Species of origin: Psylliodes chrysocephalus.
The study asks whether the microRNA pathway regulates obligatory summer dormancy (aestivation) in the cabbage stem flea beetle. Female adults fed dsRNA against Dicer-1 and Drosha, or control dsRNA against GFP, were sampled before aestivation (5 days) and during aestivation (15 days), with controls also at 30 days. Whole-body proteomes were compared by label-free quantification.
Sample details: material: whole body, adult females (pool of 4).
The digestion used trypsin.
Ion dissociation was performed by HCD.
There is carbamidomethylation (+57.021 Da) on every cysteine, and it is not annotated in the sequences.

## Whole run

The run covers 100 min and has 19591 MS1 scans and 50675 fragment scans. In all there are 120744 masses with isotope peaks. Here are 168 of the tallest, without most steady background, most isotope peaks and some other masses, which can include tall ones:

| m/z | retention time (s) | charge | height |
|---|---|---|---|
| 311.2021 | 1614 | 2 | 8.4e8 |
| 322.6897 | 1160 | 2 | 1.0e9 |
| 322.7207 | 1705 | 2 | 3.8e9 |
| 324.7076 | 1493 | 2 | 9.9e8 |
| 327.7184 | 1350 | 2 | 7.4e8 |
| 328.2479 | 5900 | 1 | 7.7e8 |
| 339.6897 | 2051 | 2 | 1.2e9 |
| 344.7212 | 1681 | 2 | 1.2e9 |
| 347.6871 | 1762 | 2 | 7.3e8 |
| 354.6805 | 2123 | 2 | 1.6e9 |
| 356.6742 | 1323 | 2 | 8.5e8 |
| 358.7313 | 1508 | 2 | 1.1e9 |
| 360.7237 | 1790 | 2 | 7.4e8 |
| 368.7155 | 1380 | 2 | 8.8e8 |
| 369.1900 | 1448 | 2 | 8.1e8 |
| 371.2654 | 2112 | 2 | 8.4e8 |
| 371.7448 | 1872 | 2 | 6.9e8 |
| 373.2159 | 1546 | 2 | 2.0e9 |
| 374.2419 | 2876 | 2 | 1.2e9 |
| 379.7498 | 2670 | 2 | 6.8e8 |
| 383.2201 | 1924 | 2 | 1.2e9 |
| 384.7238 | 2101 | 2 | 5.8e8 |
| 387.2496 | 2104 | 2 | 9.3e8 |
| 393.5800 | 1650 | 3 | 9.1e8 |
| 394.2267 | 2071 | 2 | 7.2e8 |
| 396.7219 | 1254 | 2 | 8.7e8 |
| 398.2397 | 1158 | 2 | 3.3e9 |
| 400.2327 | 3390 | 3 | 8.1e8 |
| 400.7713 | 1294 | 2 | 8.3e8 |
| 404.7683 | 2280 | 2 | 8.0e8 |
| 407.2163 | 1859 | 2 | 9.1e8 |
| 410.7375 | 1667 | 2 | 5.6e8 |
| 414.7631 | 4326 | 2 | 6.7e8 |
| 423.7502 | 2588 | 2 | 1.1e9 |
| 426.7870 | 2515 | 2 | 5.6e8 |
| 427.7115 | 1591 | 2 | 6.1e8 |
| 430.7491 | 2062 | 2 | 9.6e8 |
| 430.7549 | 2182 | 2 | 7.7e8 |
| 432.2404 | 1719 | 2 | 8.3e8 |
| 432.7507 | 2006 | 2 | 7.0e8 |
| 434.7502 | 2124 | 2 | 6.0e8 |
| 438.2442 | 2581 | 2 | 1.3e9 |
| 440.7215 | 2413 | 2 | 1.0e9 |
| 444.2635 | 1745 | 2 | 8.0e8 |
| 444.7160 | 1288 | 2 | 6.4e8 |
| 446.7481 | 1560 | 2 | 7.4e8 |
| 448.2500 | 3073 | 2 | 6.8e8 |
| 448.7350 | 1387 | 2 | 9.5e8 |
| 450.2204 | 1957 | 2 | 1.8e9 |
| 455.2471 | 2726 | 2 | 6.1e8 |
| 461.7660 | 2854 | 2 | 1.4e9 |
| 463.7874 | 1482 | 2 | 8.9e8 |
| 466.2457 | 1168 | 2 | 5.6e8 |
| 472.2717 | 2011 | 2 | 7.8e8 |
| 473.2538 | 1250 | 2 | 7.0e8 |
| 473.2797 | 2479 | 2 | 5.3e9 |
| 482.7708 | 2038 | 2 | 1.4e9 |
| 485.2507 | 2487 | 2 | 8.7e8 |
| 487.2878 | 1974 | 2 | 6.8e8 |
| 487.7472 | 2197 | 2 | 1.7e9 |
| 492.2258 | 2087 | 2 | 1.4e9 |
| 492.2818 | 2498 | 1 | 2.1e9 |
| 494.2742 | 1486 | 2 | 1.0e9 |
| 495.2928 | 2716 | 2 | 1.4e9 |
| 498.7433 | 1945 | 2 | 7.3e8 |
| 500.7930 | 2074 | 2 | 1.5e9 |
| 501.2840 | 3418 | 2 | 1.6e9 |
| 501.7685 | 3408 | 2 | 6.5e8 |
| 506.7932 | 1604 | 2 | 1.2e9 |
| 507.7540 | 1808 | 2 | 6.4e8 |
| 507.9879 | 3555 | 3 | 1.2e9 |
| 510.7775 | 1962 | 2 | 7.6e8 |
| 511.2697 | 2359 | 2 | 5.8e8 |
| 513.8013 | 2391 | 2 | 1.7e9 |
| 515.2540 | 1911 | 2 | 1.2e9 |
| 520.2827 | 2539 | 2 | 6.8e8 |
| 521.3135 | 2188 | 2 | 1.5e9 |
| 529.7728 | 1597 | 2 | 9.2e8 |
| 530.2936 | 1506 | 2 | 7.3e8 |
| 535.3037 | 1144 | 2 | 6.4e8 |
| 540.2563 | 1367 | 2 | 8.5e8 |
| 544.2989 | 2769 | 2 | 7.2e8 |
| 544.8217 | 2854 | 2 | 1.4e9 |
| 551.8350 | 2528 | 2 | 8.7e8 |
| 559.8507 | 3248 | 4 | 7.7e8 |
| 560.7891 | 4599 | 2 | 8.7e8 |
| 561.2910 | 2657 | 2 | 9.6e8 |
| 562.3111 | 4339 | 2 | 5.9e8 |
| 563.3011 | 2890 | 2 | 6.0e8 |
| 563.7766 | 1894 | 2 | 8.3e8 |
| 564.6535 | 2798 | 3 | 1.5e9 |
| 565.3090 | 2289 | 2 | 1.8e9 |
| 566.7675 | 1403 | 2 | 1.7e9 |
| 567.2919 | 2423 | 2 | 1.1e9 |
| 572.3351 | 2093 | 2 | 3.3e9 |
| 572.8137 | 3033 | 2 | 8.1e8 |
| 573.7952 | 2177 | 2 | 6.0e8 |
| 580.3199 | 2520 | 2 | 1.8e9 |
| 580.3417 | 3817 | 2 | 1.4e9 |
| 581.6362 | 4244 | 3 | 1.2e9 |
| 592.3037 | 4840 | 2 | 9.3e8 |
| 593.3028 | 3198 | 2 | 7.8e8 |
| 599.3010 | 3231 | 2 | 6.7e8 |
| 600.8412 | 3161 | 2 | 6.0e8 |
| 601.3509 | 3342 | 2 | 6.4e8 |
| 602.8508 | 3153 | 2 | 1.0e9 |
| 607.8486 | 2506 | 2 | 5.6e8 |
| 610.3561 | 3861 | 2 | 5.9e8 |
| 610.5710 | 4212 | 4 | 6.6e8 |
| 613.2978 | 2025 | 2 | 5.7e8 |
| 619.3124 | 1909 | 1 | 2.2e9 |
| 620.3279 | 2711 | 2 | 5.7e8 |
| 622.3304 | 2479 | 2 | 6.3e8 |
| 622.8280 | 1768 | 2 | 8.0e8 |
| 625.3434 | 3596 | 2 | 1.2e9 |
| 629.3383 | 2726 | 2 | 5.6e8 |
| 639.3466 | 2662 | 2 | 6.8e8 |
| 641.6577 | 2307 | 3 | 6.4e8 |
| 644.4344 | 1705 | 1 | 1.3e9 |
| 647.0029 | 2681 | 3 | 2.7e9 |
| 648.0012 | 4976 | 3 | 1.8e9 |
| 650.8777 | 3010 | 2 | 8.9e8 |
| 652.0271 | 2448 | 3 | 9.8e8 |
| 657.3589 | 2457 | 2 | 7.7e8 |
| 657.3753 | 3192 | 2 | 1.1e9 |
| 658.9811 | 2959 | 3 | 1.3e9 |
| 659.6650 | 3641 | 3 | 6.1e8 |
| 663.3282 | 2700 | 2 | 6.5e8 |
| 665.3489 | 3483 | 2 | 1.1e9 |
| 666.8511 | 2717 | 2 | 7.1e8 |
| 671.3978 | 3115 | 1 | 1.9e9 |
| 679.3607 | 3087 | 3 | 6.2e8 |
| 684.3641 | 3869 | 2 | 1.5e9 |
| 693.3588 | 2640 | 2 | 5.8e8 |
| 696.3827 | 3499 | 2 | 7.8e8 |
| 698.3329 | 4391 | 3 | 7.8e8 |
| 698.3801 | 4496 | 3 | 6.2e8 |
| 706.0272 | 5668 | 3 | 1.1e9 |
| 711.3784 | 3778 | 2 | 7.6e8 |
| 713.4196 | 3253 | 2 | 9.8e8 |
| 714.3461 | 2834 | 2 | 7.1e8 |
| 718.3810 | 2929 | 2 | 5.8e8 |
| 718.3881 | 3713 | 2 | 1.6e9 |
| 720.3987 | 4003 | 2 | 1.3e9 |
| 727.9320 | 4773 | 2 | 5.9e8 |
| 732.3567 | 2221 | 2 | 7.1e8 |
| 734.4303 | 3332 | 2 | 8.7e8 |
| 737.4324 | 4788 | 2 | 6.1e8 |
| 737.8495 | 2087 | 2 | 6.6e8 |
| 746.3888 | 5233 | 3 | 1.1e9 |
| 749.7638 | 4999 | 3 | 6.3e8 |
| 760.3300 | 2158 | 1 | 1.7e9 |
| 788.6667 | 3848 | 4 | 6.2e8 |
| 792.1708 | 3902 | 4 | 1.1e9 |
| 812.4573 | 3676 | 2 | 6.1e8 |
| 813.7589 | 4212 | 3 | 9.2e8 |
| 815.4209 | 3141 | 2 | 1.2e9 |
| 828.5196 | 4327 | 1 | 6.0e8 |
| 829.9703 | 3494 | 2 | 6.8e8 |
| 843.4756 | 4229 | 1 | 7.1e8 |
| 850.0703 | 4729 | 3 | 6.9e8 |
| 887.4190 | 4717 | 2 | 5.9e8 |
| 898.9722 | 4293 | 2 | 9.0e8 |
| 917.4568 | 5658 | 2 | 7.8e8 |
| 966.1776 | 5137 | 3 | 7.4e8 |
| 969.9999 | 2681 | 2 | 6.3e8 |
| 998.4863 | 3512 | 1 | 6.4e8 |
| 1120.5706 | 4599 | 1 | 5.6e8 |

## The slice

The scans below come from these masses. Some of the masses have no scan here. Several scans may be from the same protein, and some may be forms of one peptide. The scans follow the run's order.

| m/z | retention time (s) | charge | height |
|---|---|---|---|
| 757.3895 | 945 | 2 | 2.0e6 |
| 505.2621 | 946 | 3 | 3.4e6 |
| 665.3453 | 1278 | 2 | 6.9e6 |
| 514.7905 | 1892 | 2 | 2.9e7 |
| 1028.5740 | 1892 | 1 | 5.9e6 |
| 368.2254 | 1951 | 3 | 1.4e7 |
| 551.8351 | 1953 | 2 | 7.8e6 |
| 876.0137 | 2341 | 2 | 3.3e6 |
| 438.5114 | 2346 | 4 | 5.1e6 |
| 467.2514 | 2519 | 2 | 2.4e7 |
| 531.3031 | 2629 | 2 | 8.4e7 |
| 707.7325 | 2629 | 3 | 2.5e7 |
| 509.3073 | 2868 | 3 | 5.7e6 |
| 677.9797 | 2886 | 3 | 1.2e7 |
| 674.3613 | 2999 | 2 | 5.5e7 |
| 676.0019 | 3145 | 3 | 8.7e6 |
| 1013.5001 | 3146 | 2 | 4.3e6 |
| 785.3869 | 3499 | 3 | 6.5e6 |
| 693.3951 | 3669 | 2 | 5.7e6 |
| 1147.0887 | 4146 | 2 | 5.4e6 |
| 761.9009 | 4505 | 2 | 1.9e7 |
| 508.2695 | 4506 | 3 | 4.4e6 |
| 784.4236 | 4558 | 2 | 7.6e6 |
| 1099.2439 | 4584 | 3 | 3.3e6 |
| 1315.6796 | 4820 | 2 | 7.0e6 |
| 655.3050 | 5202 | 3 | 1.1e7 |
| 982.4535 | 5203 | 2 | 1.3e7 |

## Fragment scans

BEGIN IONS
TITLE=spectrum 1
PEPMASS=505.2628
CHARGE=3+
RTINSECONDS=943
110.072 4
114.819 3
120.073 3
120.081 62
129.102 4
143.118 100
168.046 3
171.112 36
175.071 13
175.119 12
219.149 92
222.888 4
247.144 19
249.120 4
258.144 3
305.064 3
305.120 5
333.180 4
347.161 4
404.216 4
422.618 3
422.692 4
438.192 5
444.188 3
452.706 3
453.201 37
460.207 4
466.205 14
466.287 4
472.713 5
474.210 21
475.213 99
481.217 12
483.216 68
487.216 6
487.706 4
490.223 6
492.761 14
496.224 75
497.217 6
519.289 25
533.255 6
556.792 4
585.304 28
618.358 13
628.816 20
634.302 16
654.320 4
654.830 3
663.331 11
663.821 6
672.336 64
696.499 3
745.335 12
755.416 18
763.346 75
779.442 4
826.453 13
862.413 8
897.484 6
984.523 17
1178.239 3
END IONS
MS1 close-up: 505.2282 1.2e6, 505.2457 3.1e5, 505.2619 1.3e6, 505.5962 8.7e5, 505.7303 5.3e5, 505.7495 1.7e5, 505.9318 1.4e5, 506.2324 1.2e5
Peptide matches:
  AVSSGQSAAHVSVSAR [99%]
Labelled peaks: 175.12 y1; 519.29 y5; 618.36 y6; 755.42 y7; 826.45 y8; 897.48 y9; 984.52 y10; 492.76 y10++; 556.79 y11++; 585.30 y12++; 628.82 y13++; 672.34 y14++; 171.11 b2; 258.14 b3; 663.33 y14-H2O++; 663.82 y14-NH3++; 533.26 b12-NH3++; 143.12 a2; 110.07 H immonium

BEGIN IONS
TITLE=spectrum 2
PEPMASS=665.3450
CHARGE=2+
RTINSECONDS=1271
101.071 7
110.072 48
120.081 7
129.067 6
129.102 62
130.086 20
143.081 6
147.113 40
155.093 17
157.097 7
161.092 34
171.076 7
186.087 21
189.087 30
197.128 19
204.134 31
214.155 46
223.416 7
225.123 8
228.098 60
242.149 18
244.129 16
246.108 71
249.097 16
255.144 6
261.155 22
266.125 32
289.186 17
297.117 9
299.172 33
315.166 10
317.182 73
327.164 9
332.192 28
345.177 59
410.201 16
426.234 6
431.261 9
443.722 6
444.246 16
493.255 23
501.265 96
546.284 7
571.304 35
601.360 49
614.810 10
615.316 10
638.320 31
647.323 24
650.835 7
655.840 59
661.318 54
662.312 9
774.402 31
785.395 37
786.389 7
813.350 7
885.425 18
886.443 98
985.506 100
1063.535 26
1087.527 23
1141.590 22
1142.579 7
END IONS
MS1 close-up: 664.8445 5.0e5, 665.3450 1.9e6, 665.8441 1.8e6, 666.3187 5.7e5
Peptide matches:
  TSGVVTFHPDAAK [99%]
Labelled peaks: 147.11 y1; 289.19 y3; 501.27 y5; 638.32 y6; 785.40 y7; 886.44 y8; 443.72 y8++; 985.51 y9; 493.26 y9++; 1141.59 y11; 571.30 y11++; 614.81 y12++; 189.09 b2; 246.11 b3; 345.18 b4; 444.25 b5; 129.10 y1-H2O; 130.09 y1-NH3; 171.08 b2-H2O; 228.10 b3-H2O; 327.16 b4-H2O; 426.23 b5-H2O; 161.09 a2; 317.18 a4; 143.08 internal-AA; 157.10 internal-GV; 244.13 internal-SGV; 110.07 H immonium; 120.08 F immonium; 615.32 y12++ iso1
Likely co-fragmented peptide: QLGQQLNDVQGK (2+), giving 204.13 y2; 242.15 b2; 299.17 b3; 332.19 y3; 431.26 y4; 546.28 y5

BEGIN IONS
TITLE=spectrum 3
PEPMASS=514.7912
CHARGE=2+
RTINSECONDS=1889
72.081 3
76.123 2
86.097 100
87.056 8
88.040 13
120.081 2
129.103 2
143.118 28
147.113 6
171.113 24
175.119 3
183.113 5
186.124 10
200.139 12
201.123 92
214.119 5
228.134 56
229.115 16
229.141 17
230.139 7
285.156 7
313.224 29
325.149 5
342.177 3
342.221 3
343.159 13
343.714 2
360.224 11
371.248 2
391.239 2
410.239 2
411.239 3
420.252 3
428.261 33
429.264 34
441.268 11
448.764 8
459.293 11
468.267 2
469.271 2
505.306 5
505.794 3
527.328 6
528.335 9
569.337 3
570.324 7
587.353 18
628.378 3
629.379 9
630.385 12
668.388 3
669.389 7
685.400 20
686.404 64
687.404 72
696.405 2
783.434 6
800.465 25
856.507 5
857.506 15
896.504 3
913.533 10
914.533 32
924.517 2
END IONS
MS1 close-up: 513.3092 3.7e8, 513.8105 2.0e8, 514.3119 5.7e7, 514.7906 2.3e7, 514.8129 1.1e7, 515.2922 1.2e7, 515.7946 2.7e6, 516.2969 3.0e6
Peptide matches:
  DLNVQVNVK [99%]
Labelled peaks: 147.11 y1; 360.22 y3; 459.29 y4; 587.35 y5; 343.71 y6++; 800.47 y7; 229.12 b2; 343.16 b3; 129.10 y1-H2O; 570.32 y5-NH3; 669.39 y6-NH3; 783.43 y7-NH3; 448.76 y8-NH3++; 325.15 b3-H2O; 88.04 a1; 201.12 a2; 342.18 internal-NVQ; 72.08 V immonium; 86.10 L/I immonium; 87.06 N immonium

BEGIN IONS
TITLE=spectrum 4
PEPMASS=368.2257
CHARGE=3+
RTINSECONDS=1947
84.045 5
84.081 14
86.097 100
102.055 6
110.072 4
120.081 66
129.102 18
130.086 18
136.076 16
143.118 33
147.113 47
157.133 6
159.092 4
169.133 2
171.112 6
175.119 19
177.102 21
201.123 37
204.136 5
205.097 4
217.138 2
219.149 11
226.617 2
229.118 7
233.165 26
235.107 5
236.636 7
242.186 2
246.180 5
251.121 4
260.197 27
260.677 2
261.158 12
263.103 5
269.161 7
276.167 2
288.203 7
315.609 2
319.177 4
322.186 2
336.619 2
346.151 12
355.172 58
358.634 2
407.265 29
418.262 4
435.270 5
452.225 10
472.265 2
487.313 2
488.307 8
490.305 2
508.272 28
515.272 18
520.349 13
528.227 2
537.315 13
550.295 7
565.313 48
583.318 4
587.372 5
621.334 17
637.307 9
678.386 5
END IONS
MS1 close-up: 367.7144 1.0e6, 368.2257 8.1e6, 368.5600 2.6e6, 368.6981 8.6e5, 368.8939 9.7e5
Peptide matches:
  ESRPLLFIK [99%]
Labelled peaks: 147.11 y1; 260.20 y2; 407.27 y3; 204.14 y3++; 520.35 y4; 260.68 y4++; 487.31 y8++; 583.32 b5; 129.10 y1-H2O; 130.09 y1-NH3; 242.19 y2-H2O; 355.17 b3-H2O; 452.23 b4-H2O; 226.62 b4-H2O++; 565.31 b5-H2O; 678.39 b6-H2O; 102.06 a1; 233.17 internal-LF-CO; 261.16 internal-LF; 84.05 E-H2O immonium; 84.08 K-NH3 immonium; 86.10 L/I immonium; 120.08 F immonium

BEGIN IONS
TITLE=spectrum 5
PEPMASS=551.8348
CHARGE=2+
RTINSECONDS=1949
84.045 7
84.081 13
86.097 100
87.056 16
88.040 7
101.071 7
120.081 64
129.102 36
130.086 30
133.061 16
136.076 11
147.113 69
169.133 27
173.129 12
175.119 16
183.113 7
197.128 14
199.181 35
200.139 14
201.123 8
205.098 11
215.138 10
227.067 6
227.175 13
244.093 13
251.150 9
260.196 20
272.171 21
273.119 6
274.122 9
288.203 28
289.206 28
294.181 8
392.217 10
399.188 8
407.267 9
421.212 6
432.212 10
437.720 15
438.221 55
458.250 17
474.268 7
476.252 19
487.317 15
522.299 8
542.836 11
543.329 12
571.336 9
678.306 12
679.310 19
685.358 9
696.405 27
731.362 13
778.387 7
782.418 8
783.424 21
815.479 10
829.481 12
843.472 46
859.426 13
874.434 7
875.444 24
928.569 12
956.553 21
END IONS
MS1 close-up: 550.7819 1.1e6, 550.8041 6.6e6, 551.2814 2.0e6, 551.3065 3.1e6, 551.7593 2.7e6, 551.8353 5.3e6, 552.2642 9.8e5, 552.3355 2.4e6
The same neutral mass as scan 4, at another charge and at about the same time. Shared peaks include scan 4's y1, y2, y3 and y8++.
Peptide matches:
  ESRPLLFIK [90%]
Labelled peaks: 147.11 y1; 260.20 y2; 407.27 y3; 487.32 y8++; 696.41 b6; 843.47 b7; 956.55 b8; 129.10 y1-H2O; 130.09 y1-NH3; 815.48 a7; 542.84 p-H2O++; 543.33 p-NH3++; 84.05 E-H2O immonium; 84.08 K-NH3 immonium; 86.10 L/I immonium; 120.08 F immonium

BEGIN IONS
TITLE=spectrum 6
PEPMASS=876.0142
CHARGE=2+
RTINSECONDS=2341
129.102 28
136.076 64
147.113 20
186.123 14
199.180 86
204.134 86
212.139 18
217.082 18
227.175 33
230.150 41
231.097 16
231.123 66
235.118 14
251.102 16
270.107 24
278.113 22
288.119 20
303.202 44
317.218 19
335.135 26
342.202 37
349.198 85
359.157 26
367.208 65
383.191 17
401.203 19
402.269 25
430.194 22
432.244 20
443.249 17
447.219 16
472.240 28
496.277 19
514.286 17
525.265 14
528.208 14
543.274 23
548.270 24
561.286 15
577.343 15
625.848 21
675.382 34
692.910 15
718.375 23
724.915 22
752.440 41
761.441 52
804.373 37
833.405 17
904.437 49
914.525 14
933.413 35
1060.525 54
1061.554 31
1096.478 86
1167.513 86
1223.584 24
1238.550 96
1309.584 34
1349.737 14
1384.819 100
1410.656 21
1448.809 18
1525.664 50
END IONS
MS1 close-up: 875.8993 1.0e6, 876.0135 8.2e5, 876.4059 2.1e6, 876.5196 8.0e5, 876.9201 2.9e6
Peptide matches:
  TKHPILFGGGELVVVGK [99%]
Labelled peaks: 147.11 y1; 204.13 y2; 303.20 y3; 402.27 y4; 914.53 y10; 1384.82 y14; 692.91 y14++; 761.44 y15++; 230.15 b2; 367.21 b3; 577.34 b5; 625.85 b12++; 1349.74 b13; 675.38 b13++; 1448.81 b14; 724.92 b14++; 129.10 y1-H2O; 186.12 y2-H2O; 752.44 y15-H2O++; 212.14 b2-H2O; 349.20 b3-H2O; 496.28 b10-NH3++; 342.20 internal-ELV
Likely co-fragmented peptide: YSYNYGVADGLTGDQK (2+), giving 251.10 b2; 447.22 y4; 528.21 b4; 548.27 y5; 718.38 y7; 904.44 y9; 1060.53 y11; 1223.58 y12

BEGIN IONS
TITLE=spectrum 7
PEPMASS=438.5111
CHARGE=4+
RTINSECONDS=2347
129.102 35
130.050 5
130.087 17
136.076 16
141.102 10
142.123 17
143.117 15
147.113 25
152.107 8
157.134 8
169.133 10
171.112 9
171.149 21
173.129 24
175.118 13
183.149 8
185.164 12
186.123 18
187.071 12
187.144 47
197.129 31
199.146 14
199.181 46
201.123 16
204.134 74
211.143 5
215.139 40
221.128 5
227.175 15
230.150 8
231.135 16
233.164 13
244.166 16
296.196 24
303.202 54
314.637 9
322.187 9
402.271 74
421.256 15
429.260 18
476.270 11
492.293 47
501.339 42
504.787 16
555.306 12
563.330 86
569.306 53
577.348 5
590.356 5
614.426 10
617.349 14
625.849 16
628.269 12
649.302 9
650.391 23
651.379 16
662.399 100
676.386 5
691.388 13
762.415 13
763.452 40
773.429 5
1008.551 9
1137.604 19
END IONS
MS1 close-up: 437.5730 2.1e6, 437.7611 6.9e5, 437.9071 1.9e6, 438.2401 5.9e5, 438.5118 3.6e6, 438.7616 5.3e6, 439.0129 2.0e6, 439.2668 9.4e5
The same neutral mass as scan 6, at another charge and at about the same time. Shared peaks include that scan's b2, b5, b12++, y1, y2, y3 and y4.
Peptide matches:
  TKHPILFGGGELVVVGK [99%]
Labelled peaks: 147.11 y1; 204.13 y2; 303.20 y3; 152.11 y3++; 402.27 y4; 501.34 y5; 614.43 y6; 429.26 y9++; 230.15 b2; 577.35 b5; 476.27 b9++; 1008.55 b10; 504.79 b10++; 1137.60 b11; 569.31 b11++; 625.85 b12++; 129.10 y1-H2O; 130.09 y1-NH3; 186.12 y2-H2O

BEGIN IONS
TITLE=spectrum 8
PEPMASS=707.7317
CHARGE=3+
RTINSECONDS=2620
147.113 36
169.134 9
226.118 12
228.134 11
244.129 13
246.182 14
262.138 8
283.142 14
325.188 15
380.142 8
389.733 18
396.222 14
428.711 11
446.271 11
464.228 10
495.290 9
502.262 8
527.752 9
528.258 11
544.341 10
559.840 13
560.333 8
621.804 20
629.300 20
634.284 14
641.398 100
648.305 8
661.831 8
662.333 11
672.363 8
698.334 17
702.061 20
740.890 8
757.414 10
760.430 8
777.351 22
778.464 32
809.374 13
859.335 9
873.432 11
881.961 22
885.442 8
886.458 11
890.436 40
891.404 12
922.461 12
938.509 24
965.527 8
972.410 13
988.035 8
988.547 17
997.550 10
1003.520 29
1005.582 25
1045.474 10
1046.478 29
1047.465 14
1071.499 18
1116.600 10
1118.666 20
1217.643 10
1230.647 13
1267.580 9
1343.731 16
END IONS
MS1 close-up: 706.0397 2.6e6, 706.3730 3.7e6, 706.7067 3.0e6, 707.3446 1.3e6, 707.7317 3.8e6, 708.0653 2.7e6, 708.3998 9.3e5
Peptide matches:
  KNNQYELILNIHPGQIVK [99%]
Labelled peaks: 147.11 y1; 246.18 y2; 544.34 y5; 641.40 y6; 778.46 y7; 389.73 y7++; 446.27 y8++; 1005.58 y9; 1118.67 y10; 559.84 y10++; 648.31 b5; 777.35 b6; 890.44 b7; 1003.52 b8; 502.26 b8++; 1116.60 b9; 1230.65 b10; 1343.73 b11; 672.36 b11++; 740.89 b12++; 881.96 b15++; 938.51 b16++; 988.04 b17++; 988.55 y9-NH3; 226.12 b2-NH3; 702.06 p-NH3+++; 228.13 internal-LN; 283.14 internal-PGQ; 396.22 internal-PGQI; 495.29 internal-PGQIV

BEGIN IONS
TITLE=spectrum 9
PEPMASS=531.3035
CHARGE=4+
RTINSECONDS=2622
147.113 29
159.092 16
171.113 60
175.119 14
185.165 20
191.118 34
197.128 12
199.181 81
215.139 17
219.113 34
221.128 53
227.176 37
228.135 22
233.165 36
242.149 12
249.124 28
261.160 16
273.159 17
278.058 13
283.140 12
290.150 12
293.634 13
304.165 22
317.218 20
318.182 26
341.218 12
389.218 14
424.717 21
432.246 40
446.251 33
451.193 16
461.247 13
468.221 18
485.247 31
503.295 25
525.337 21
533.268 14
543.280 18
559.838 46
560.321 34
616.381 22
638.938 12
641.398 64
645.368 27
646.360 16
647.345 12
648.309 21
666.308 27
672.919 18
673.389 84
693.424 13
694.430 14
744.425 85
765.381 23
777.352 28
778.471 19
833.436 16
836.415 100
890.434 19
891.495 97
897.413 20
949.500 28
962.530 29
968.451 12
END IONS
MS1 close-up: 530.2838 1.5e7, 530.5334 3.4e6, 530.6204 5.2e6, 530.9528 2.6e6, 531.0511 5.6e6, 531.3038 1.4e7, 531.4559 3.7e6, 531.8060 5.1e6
Peptide matches:
  KNNQYELILNIHPGQIVK isolated at M+1 [99%]
Labelled peaks: 147.11 y1; 641.40 y6; 503.30 y9++; 559.84 y10++; 616.38 y11++; 672.92 y12++; 485.25 b4; 648.31 b5; 777.35 b6; 890.43 b7; 468.22 b4-NH3

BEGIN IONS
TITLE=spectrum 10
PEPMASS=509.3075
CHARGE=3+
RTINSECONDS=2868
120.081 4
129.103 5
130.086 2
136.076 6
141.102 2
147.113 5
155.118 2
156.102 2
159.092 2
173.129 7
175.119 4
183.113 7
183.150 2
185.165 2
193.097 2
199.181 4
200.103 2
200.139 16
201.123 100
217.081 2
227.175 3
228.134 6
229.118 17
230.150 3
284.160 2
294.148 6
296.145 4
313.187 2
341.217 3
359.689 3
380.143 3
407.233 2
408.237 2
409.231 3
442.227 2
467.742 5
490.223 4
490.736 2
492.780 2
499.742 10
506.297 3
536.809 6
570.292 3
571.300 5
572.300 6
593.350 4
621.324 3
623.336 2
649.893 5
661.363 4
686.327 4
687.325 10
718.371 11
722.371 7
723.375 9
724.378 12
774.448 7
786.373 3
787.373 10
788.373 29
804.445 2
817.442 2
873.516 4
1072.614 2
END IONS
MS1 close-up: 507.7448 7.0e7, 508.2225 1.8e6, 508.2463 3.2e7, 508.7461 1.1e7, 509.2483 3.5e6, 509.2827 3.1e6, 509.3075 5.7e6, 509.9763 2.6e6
Peptide matches:
  NLLLAQVIEQTKR [90%]
Labelled peaks: 175.12 y1; 661.36 y5; 774.45 y6; 873.52 y7; 1072.61 y9; 536.81 y9++; 593.35 y10++; 649.89 y11++; 228.13 b2; 341.22 b3; 492.78 y8-NH3++; 200.14 a2

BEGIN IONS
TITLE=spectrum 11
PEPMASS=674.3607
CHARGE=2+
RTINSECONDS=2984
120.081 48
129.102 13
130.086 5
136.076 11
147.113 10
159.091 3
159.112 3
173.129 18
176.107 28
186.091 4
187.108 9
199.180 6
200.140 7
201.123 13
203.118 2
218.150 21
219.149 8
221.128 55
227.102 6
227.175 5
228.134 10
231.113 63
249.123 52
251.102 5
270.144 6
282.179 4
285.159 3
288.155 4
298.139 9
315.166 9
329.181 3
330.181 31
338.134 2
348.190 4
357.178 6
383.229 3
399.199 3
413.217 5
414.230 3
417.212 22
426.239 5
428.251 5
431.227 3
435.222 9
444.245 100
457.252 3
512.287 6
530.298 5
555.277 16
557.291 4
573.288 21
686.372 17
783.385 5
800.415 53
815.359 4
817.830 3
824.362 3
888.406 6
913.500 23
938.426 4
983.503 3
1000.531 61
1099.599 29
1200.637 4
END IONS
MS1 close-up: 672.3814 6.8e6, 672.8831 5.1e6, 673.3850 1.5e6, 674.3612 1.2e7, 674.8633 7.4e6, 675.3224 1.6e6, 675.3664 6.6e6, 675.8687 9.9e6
Peptide matches:
  FTVSINIEPEAK [99%]
Labelled peaks: 147.11 y1; 218.15 y2; 444.25 y4; 573.29 y5; 686.37 y6; 800.42 y7; 913.50 y8; 457.25 y8++; 1000.53 y9; 1099.60 y10; 1200.64 y11; 249.12 b2; 348.19 b3; 435.22 b4; 129.10 y1-H2O; 130.09 y1-NH3; 200.14 y2-H2O; 201.12 y2-NH3; 329.18 y3-H2O; 426.24 y4-H2O; 555.28 y5-H2O; 783.39 y7-NH3; 231.11 b2-H2O; 330.18 b3-H2O; 417.21 b4-H2O; 530.30 b5-H2O; 221.13 a2; 159.11 internal-VS-CO; 187.11 internal-VS; 227.10 internal-EP; 228.13 internal-IN; 270.14 internal-TVS-H2O; 288.16 internal-TVS; 298.14 internal-PEA; 315.17 internal-SIN; 357.18 internal-NIE; 428.25 internal-SINI; 120.08 F immonium

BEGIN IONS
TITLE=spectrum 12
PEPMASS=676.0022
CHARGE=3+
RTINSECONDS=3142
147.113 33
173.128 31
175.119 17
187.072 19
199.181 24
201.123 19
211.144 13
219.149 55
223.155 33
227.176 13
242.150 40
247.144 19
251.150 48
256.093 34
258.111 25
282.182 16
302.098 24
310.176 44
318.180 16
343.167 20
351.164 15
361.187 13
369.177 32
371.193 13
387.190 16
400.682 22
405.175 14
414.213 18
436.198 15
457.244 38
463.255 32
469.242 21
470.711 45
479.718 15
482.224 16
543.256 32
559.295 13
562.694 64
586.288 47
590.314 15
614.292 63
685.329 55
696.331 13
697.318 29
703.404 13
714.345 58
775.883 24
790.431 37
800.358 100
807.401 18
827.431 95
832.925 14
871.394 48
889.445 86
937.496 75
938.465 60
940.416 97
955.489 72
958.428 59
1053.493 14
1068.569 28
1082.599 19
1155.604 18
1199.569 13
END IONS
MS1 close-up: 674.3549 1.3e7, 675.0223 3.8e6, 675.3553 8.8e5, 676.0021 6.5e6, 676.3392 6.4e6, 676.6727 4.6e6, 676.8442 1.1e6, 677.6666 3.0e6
Peptide matches:
  HIYEAADASLQLQEFYK [99%]
Labelled peaks: 147.11 y1; 310.18 y2; 457.24 y3; 586.29 y4; 714.35 y5; 827.43 y6; 955.49 y7; 1068.57 y8; 1155.60 y9; 251.15 b2; 414.21 b3; 543.26 b4; 614.29 b5; 685.33 b6; 343.17 b6++; 800.36 b7; 400.68 b7++; 871.39 b8; 436.20 b8++; 958.43 b9; 479.72 b9++; 1199.57 b11; 696.33 y5-H2O; 697.32 y5-NH3; 938.47 y7-NH3; 469.24 y7-H2O++; 940.42 b9-H2O; 470.71 b9-H2O++; 1053.49 b10-H2O; 223.16 a2; 173.13 internal-SL-CO; 187.07 internal-AD; 201.12 internal-SL; 242.15 internal-LQ; 258.11 internal-QE; 371.19 internal-LQE; 387.19 internal-DASL; 405.18 internal-QEF
Likely co-fragmented peptide: EDGIFSIEVNTK (2+), giving 302.10 b3; 590.31 y5; 790.43 y7; 937.50 y8

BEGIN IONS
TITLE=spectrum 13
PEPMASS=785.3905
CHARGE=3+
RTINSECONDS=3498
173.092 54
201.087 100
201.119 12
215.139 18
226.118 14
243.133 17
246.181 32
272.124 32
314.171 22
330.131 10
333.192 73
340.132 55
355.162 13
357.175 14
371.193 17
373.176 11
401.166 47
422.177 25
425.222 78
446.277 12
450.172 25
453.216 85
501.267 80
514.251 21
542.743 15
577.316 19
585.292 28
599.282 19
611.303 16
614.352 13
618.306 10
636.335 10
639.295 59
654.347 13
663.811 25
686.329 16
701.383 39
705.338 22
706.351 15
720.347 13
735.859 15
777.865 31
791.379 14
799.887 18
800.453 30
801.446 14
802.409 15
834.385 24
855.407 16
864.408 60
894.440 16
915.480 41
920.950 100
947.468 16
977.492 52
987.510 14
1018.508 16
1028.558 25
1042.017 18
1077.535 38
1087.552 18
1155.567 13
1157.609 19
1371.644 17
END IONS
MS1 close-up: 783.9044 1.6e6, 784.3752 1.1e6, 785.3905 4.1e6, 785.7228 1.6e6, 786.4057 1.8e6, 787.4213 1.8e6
Peptide matches:
  AEAEIIEQVTDHAIESGAEDVK [90%]
Labelled peaks: 246.18 y2; 618.31 y6; 705.34 y7; 834.39 y8; 947.47 y9; 1018.51 y10; 1155.57 y11; 1371.64 y13; 686.33 y13++; 735.86 y14++; 799.89 y15++; 864.41 y16++; 920.95 y17++; 977.49 y18++; 1042.02 y19++; 1077.54 y20++; 201.09 b2; 272.12 b3; 401.17 b4; 514.25 b5; 791.38 y15-NH3++; 855.41 y16-H2O++; 173.09 a2; 215.14 internal-EI-CO; 243.13 internal-EI; 314.17 internal-AEI; 330.13 internal-EAE; 357.18 internal-EQV; 371.19 internal-IEQ

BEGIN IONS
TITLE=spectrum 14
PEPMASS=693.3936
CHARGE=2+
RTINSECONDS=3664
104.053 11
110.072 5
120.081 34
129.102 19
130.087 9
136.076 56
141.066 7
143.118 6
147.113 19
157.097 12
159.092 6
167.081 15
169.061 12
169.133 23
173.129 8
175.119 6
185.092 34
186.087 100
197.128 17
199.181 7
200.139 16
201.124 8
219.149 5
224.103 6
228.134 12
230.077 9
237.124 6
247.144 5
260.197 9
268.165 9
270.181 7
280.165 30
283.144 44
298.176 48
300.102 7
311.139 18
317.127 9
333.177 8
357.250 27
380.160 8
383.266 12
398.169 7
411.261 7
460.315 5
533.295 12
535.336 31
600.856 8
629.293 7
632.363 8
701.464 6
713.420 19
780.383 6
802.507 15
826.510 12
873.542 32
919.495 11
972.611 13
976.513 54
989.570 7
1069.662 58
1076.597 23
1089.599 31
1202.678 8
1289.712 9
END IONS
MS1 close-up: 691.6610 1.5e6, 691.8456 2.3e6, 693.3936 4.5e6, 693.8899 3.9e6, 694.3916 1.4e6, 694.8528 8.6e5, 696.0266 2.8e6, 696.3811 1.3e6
Peptide matches:
  ANMPVATLQSILK [99%]
Labelled peaks: 147.11 y1; 260.20 y2; 460.32 y4; 701.46 y6; 802.51 y7; 873.54 y8; 972.61 y9; 1069.66 y10; 535.34 y10++; 600.86 y11++; 186.09 b2; 317.13 b3; 129.10 y1-H2O; 130.09 y1-NH3; 169.06 b2-NH3; 300.10 b3-NH3; 268.17 internal-PVA; 104.05 M immonium

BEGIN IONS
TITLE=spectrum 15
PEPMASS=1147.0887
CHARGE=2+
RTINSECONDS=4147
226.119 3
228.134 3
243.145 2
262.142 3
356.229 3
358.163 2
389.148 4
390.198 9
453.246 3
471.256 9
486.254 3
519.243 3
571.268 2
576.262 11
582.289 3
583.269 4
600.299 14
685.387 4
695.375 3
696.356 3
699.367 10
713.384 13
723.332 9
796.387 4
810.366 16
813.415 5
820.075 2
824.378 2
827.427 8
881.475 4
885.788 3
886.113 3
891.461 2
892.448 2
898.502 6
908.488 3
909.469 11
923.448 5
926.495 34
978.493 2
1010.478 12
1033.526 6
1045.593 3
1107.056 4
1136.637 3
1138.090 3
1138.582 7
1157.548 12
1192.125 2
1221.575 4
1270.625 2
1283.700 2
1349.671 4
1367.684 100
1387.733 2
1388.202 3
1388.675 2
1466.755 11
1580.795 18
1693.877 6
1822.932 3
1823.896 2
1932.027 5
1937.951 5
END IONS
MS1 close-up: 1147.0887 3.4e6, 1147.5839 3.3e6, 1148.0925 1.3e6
Peptide matches:
  LNKDEINVPIFSLSFGEGADK [99%]
Labelled peaks: 262.14 y2; 390.20 y4; 519.24 y5; 576.26 y6; 723.33 y7; 810.37 y8; 923.45 y9; 1010.48 y10; 1157.55 y11; 1270.63 y12; 1367.68 y13; 1466.76 y14; 1580.80 y15; 1693.88 y16; 1822.93 y17; 1937.95 y18; 1033.53 y19++; 228.13 b2; 356.23 b3; 471.26 b4; 600.30 b5; 713.38 b6; 827.43 b7; 926.50 b8; 1136.64 b10; 1283.70 b11; 1349.67 y13-H2O; 453.25 b4-H2O; 582.29 b5-H2O; 583.27 b5-NH3; 695.38 b6-H2O; 696.36 b6-NH3; 908.49 b8-H2O; 909.47 b8-NH3; 685.39 a6; 898.50 a8; 1138.09 p-H2O++; 1138.58 p-NH3++; 243.15 internal-NK; 358.16 internal-DEI; 486.25 internal-KDEI

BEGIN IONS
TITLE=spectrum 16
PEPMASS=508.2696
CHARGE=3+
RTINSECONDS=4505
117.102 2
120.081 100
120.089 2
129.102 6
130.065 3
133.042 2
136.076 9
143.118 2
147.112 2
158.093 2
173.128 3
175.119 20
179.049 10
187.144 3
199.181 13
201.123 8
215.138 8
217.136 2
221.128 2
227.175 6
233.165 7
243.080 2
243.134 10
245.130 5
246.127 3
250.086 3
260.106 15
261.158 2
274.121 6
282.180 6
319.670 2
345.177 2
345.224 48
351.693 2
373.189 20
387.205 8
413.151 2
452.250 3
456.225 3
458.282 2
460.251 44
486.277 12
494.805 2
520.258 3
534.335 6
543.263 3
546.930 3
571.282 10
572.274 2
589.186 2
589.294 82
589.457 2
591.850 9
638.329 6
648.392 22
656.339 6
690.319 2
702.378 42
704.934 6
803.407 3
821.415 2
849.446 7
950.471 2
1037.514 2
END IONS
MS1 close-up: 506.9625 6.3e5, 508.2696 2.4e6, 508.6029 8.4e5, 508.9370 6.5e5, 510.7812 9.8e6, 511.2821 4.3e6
Peptide matches:
  VCLISTFLEDGLR [99%]
Labelled peaks: 175.12 y1; 345.22 y3; 460.25 y4; 589.29 y5; 702.38 y6; 351.69 y6++; 849.45 y7; 1037.51 y9; 260.11 b2; 373.19 b3; 486.28 b4; 821.42 b7; 158.09 y1-NH3; 571.28 y5-H2O; 572.27 y5-NH3; 656.34 b6-H2O; 803.41 b7-H2O; 458.28 a4; 173.13 internal-IS-CO; 199.18 internal-LI-CO; 201.12 internal-IS; 215.14 internal-LE-CO; 227.18 internal-LI; 233.17 internal-FL-CO; 243.13 internal-LE; 246.13 internal-CL-CO; 261.16 internal-FL; 274.12 internal-CL; 387.21 internal-CLI; 120.08 F immonium; 133.04 C(cam) immonium

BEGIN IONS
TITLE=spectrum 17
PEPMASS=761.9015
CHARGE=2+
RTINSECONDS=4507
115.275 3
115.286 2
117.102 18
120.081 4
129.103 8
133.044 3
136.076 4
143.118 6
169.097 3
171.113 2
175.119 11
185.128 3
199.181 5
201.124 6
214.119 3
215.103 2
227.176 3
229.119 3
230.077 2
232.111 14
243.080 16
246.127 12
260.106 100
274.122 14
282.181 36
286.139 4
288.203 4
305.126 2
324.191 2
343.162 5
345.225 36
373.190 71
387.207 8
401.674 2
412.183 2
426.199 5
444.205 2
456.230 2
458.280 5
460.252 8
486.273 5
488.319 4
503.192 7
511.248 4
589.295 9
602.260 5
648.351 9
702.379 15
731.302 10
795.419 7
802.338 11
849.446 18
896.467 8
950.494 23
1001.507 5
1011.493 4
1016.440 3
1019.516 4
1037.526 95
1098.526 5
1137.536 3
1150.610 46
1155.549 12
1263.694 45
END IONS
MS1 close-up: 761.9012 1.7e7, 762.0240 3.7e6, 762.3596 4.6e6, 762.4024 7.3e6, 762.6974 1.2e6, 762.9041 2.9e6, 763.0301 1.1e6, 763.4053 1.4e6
Same neutral mass as scan 16, in a different charge state and at about the same time. Shared peaks include scan 16's b4, y1, y3, y4, y5, y6, y7 and y9.
Peptide matches:
  VCLISTFLEDGLR [99%]
Labelled peaks: 175.12 y1; 288.20 y2; 345.23 y3; 460.25 y4; 589.30 y5; 702.38 y6; 849.45 y7; 950.49 y8; 1037.53 y9; 1150.61 y10; 1263.69 y11; 260.11 b2; 373.19 b3; 486.27 b4; 1019.52 y9-H2O; 232.11 a2; 458.28 a4; 143.12 internal-GL-CO; 171.11 internal-GL; 199.18 internal-LI-CO; 201.12 internal-IS; 227.18 internal-LI; 246.13 internal-CL-CO; 274.12 internal-CL; 286.14 internal-DGL; 387.21 internal-CLI; 120.08 F immonium; 133.04 C(cam) immonium

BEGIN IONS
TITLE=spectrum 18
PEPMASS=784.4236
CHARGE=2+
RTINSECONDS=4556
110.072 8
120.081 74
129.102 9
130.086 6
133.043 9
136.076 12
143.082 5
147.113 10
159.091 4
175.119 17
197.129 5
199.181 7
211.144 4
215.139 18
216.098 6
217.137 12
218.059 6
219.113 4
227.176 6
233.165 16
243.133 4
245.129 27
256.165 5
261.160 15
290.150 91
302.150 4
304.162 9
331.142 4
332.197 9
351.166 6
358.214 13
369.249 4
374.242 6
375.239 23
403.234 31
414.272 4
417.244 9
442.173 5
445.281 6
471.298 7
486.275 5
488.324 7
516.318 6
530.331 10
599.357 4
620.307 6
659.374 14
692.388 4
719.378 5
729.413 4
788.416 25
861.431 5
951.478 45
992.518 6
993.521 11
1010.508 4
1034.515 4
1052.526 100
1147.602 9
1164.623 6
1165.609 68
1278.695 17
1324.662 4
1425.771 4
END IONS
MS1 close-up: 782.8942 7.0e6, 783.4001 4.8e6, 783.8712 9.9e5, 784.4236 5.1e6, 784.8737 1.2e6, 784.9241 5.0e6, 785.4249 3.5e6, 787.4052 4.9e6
Peptide matches:
  AAFLLTYEELLER [99%]
Labelled peaks: 175.12 y1; 304.16 y2; 417.24 y3; 530.33 y4; 659.37 y5; 788.42 y6; 951.48 y7; 1052.53 y8; 1165.61 y9; 1278.70 y10; 1425.77 y11; 143.08 b2; 290.15 b3; 403.23 b4; 516.32 b5; 1034.52 y8-H2O; 1147.60 y9-H2O; 599.36 b6-H2O; 375.24 a4; 488.32 a5; 197.13 internal-LT-H2O; 199.18 internal-LL-CO; 215.14 internal-LT; 219.11 internal-AF; 227.18 internal-LL; 233.17 internal-FL-CO; 243.13 internal-EL; 261.16 internal-FL; 332.20 internal-AFL; 374.24 internal-FLL; 445.28 internal-AFLL; 120.08 F immonium; 136.08 Y immonium

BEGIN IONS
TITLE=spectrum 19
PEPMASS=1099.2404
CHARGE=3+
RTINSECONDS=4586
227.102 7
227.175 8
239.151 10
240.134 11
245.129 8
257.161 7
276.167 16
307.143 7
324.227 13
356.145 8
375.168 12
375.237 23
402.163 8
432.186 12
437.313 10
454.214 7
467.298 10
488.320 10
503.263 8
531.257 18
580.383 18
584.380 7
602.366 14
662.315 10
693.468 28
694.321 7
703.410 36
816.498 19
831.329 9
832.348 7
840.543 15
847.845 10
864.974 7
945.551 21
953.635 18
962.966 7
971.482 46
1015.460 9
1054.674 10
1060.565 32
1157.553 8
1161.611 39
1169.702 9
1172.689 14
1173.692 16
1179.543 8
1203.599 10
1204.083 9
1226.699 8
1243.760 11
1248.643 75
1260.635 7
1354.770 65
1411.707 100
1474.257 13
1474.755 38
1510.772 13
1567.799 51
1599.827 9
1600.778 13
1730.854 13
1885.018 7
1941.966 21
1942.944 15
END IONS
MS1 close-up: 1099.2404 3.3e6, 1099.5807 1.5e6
Peptide matches:
  KQPIIIFLTDGQPNYGVYSTDEITNIVTR [99%]
Labelled peaks: 276.17 y2; 375.24 y3; 488.32 y4; 602.37 y5; 703.41 y6; 816.50 y7; 945.55 y8; 1060.57 y9; 1161.61 y10; 1248.64 y11; 1411.71 y12; 1510.77 y13; 1567.80 y14; 1730.85 y15; 1941.97 y17; 971.48 y17++; 257.16 b2; 467.30 b4; 580.38 b5; 693.47 b6; 840.54 b7; 953.64 b8; 1054.67 b9; 1169.70 b10; 1226.70 b11; 1354.77 b12; 864.97 b15++; 1885.02 b17; 962.97 y17-NH3++; 239.15 b2-H2O; 240.13 b2-NH3; 227.18 internal-II; 324.23 internal-PII; 375.17 internal-PNY; 402.16 internal-TDGQ; 432.19 internal-PNYG; 437.31 internal-PIII; 531.26 internal-PNYGV; 584.38 internal-PIIIF; 694.32 internal-PNYGVY

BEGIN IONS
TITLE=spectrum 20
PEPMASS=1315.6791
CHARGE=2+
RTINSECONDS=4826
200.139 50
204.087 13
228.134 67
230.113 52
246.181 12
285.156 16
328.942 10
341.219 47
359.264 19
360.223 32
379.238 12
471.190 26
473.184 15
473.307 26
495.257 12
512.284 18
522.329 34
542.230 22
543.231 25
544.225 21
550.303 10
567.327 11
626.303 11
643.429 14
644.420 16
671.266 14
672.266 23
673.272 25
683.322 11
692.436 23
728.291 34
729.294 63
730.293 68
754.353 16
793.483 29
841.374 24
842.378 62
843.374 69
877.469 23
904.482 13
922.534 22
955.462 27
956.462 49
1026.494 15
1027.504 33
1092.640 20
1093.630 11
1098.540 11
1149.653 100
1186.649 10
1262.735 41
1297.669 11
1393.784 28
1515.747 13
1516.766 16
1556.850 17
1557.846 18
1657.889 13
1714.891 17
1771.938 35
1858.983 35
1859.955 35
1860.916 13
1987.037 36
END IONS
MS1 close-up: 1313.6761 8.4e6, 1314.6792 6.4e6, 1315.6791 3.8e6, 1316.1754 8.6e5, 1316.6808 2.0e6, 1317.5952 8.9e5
Peptide matches:
  NLINGMGASGGTYMIGGLETGLYLVK isolated at M+1 [99%]
Labelled peaks: 246.18 y2; 359.26 y3; 522.33 y4; 692.44 y6; 793.48 y7; 922.53 y8; 1092.64 y10; 1149.65 y11; 1262.74 y12; 1393.78 y13; 1556.85 y14; 1657.89 y15; 1714.89 y16; 1771.94 y17; 1858.98 y18; 1987.04 y20; 228.13 b2; 341.22 b3; 512.28 b5; 877.47 y17-H2O++; 495.26 b5-NH3; 626.30 b6-NH3; 683.32 b7-NH3; 754.35 b8-NH3; 200.14 a2; 285.16 internal-ING; 1557.85 y14 iso1

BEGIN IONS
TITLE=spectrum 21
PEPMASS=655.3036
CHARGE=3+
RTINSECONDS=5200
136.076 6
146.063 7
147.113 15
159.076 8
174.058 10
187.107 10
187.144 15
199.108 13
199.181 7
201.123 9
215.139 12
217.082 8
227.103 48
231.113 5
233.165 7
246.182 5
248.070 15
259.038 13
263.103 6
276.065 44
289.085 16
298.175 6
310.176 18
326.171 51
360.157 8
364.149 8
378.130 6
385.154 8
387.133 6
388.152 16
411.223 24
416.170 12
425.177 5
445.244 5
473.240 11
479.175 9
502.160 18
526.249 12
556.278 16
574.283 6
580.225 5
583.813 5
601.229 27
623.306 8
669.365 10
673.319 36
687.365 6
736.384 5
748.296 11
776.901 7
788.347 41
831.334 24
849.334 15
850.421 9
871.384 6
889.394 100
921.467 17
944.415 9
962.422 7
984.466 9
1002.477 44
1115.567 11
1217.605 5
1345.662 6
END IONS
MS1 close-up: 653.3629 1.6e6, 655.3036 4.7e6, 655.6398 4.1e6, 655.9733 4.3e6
Peptide matches:
  DCPEVFTLLTDFDTYK [99%]
Labelled peaks: 147.11 y1; 310.18 y2; 411.22 y3; 526.25 y4; 673.32 y5; 788.35 y6; 889.39 y7; 1002.48 y8; 1115.57 y9; 276.07 b2; 502.16 b4; 601.23 b5; 748.30 b6; 962.42 b8; 871.38 y7-H2O; 984.47 y8-H2O; 1345.66 y11-H2O; 831.33 b7-H2O; 944.42 b8-H2O; 248.07 a2; 187.14 internal-TL-CO; 199.11 internal-PE-CO; 215.14 internal-TL; 217.08 internal-TD; 227.10 internal-PE; 263.10 internal-DF; 326.17 internal-PEV; 364.15 internal-TDF; 378.13 internal-DFD; 387.13 internal-CPE; 473.24 internal-PEVF; 479.18 internal-TDFD; 574.28 internal-PEVFT; 136.08 Y immonium

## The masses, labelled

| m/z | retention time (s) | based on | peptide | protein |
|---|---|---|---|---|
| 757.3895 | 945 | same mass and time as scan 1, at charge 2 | AVSSGQSAAHVSVSAR | Inter-alpha-trypsin inhibitor heavy chain H4-like (A0A9P0D302) |
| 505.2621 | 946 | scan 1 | AVSSGQSAAHVSVSAR | Inter-alpha-trypsin inhibitor heavy chain H4-like (A0A9P0D302) |
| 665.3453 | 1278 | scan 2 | TSGVVTFHPDAAK | Inter-alpha-trypsin inhibitor heavy chain H4-like (A0A9P0D302) |
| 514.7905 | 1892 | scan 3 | DLNVQVNVK | Inter-alpha-trypsin inhibitor heavy chain H4-like (A0A9P0D302) |
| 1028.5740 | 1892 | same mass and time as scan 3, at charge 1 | DLNVQVNVK | Inter-alpha-trypsin inhibitor heavy chain H4-like (A0A9P0D302) |
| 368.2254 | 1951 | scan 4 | ESRPLLFIK | Inter-alpha-trypsin inhibitor heavy chain H4-like (A0A9P0D302) |
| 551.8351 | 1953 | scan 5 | ESRPLLFIK | Inter-alpha-trypsin inhibitor heavy chain H4-like (A0A9P0D302) |
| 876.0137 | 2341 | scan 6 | TKHPILFGGGELVVVGK | Inter-alpha-trypsin inhibitor heavy chain H4-like (A0A9P0D302) |
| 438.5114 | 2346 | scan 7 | TKHPILFGGGELVVVGK | Inter-alpha-trypsin inhibitor heavy chain H4-like (A0A9P0D302) |
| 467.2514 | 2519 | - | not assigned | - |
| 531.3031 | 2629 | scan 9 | KNNQYELILNIHPGQIVK isolated at M+1 | Inter-alpha-trypsin inhibitor heavy chain H4-like (A0A9P0D302) |
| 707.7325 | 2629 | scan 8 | KNNQYELILNIHPGQIVK | Inter-alpha-trypsin inhibitor heavy chain H4-like (A0A9P0D302) |
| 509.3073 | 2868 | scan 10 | NLLLAQVIEQTKR | Translational activator of cytochrome c oxidase 1 (A0A9P0GJW9) |
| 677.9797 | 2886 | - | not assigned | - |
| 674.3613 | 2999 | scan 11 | FTVSINIEPEAK | Inter-alpha-trypsin inhibitor heavy chain H4-like (A0A9P0D302) |
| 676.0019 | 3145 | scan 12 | HIYEAADASLQLQEFYK | Inter-alpha-trypsin inhibitor heavy chain H4-like (A0A9P0D302) |
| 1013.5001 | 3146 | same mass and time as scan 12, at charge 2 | HIYEAADASLQLQEFYK | Inter-alpha-trypsin inhibitor heavy chain H4-like (A0A9P0D302) |
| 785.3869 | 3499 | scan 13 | AEAEIIEQVTDHAIESGAEDVK | Translational activator of cytochrome c oxidase 1 (A0A9P0GJW9) |
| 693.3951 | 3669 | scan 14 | ANMPVATLQSILK | Translational activator of cytochrome c oxidase 1 (A0A9P0GJW9) |
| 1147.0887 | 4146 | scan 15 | LNKDEINVPIFSLSFGEGADK | Inter-alpha-trypsin inhibitor heavy chain H4-like (A0A9P0D302) |
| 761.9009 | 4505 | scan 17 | VCLISTFLEDGLR | Cargo transport protein erv29 (A0A9P0CET8) |
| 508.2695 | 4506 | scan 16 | VCLISTFLEDGLR | Cargo transport protein erv29 (A0A9P0CET8) |
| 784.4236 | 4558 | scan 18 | AAFLLTYEELLER | Inter-alpha-trypsin inhibitor heavy chain H4-like (A0A9P0D302) |
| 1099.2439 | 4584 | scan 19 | KQPIIIFLTDGQPNYGVYSTDEITNIVTR | Inter-alpha-trypsin inhibitor heavy chain H4-like (A0A9P0D302) |
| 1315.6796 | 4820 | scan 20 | NLINGMGASGGTYMIGGLETGLYLVK isolated at M+1 | Inter-alpha-trypsin inhibitor heavy chain H4-like (A0A9P0D302) |
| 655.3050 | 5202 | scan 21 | DCPEVFTLLTDFDTYK | Inter-alpha-trypsin inhibitor heavy chain H4-like (A0A9P0D302) |
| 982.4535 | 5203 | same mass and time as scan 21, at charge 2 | DCPEVFTLLTDFDTYK | Inter-alpha-trypsin inhibitor heavy chain H4-like (A0A9P0D302) |

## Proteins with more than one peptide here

- Scans 1, 2, 3, 4, 5, 6, 7, 8, 9, 11, 12, 15, 18, 19, 20 and 21: 13 peptides of Inter-alpha-trypsin inhibitor heavy chain H4-like (PSYICH_LOCUS13579, A0A9P0D302). These scans cover residues 120-135, 140-200, 229-241, 389-414, 427-476, 492-508, 532-548 and 811-826 of its 847 residues.
- Scans 10, 13 and 14: 3 peptides of Translational activator of cytochrome c oxidase 1 (PSYICH_LOCUS12203, A0A9P0GJW9). These scans cover residues 73-98 and 175-196 of its 270 residues.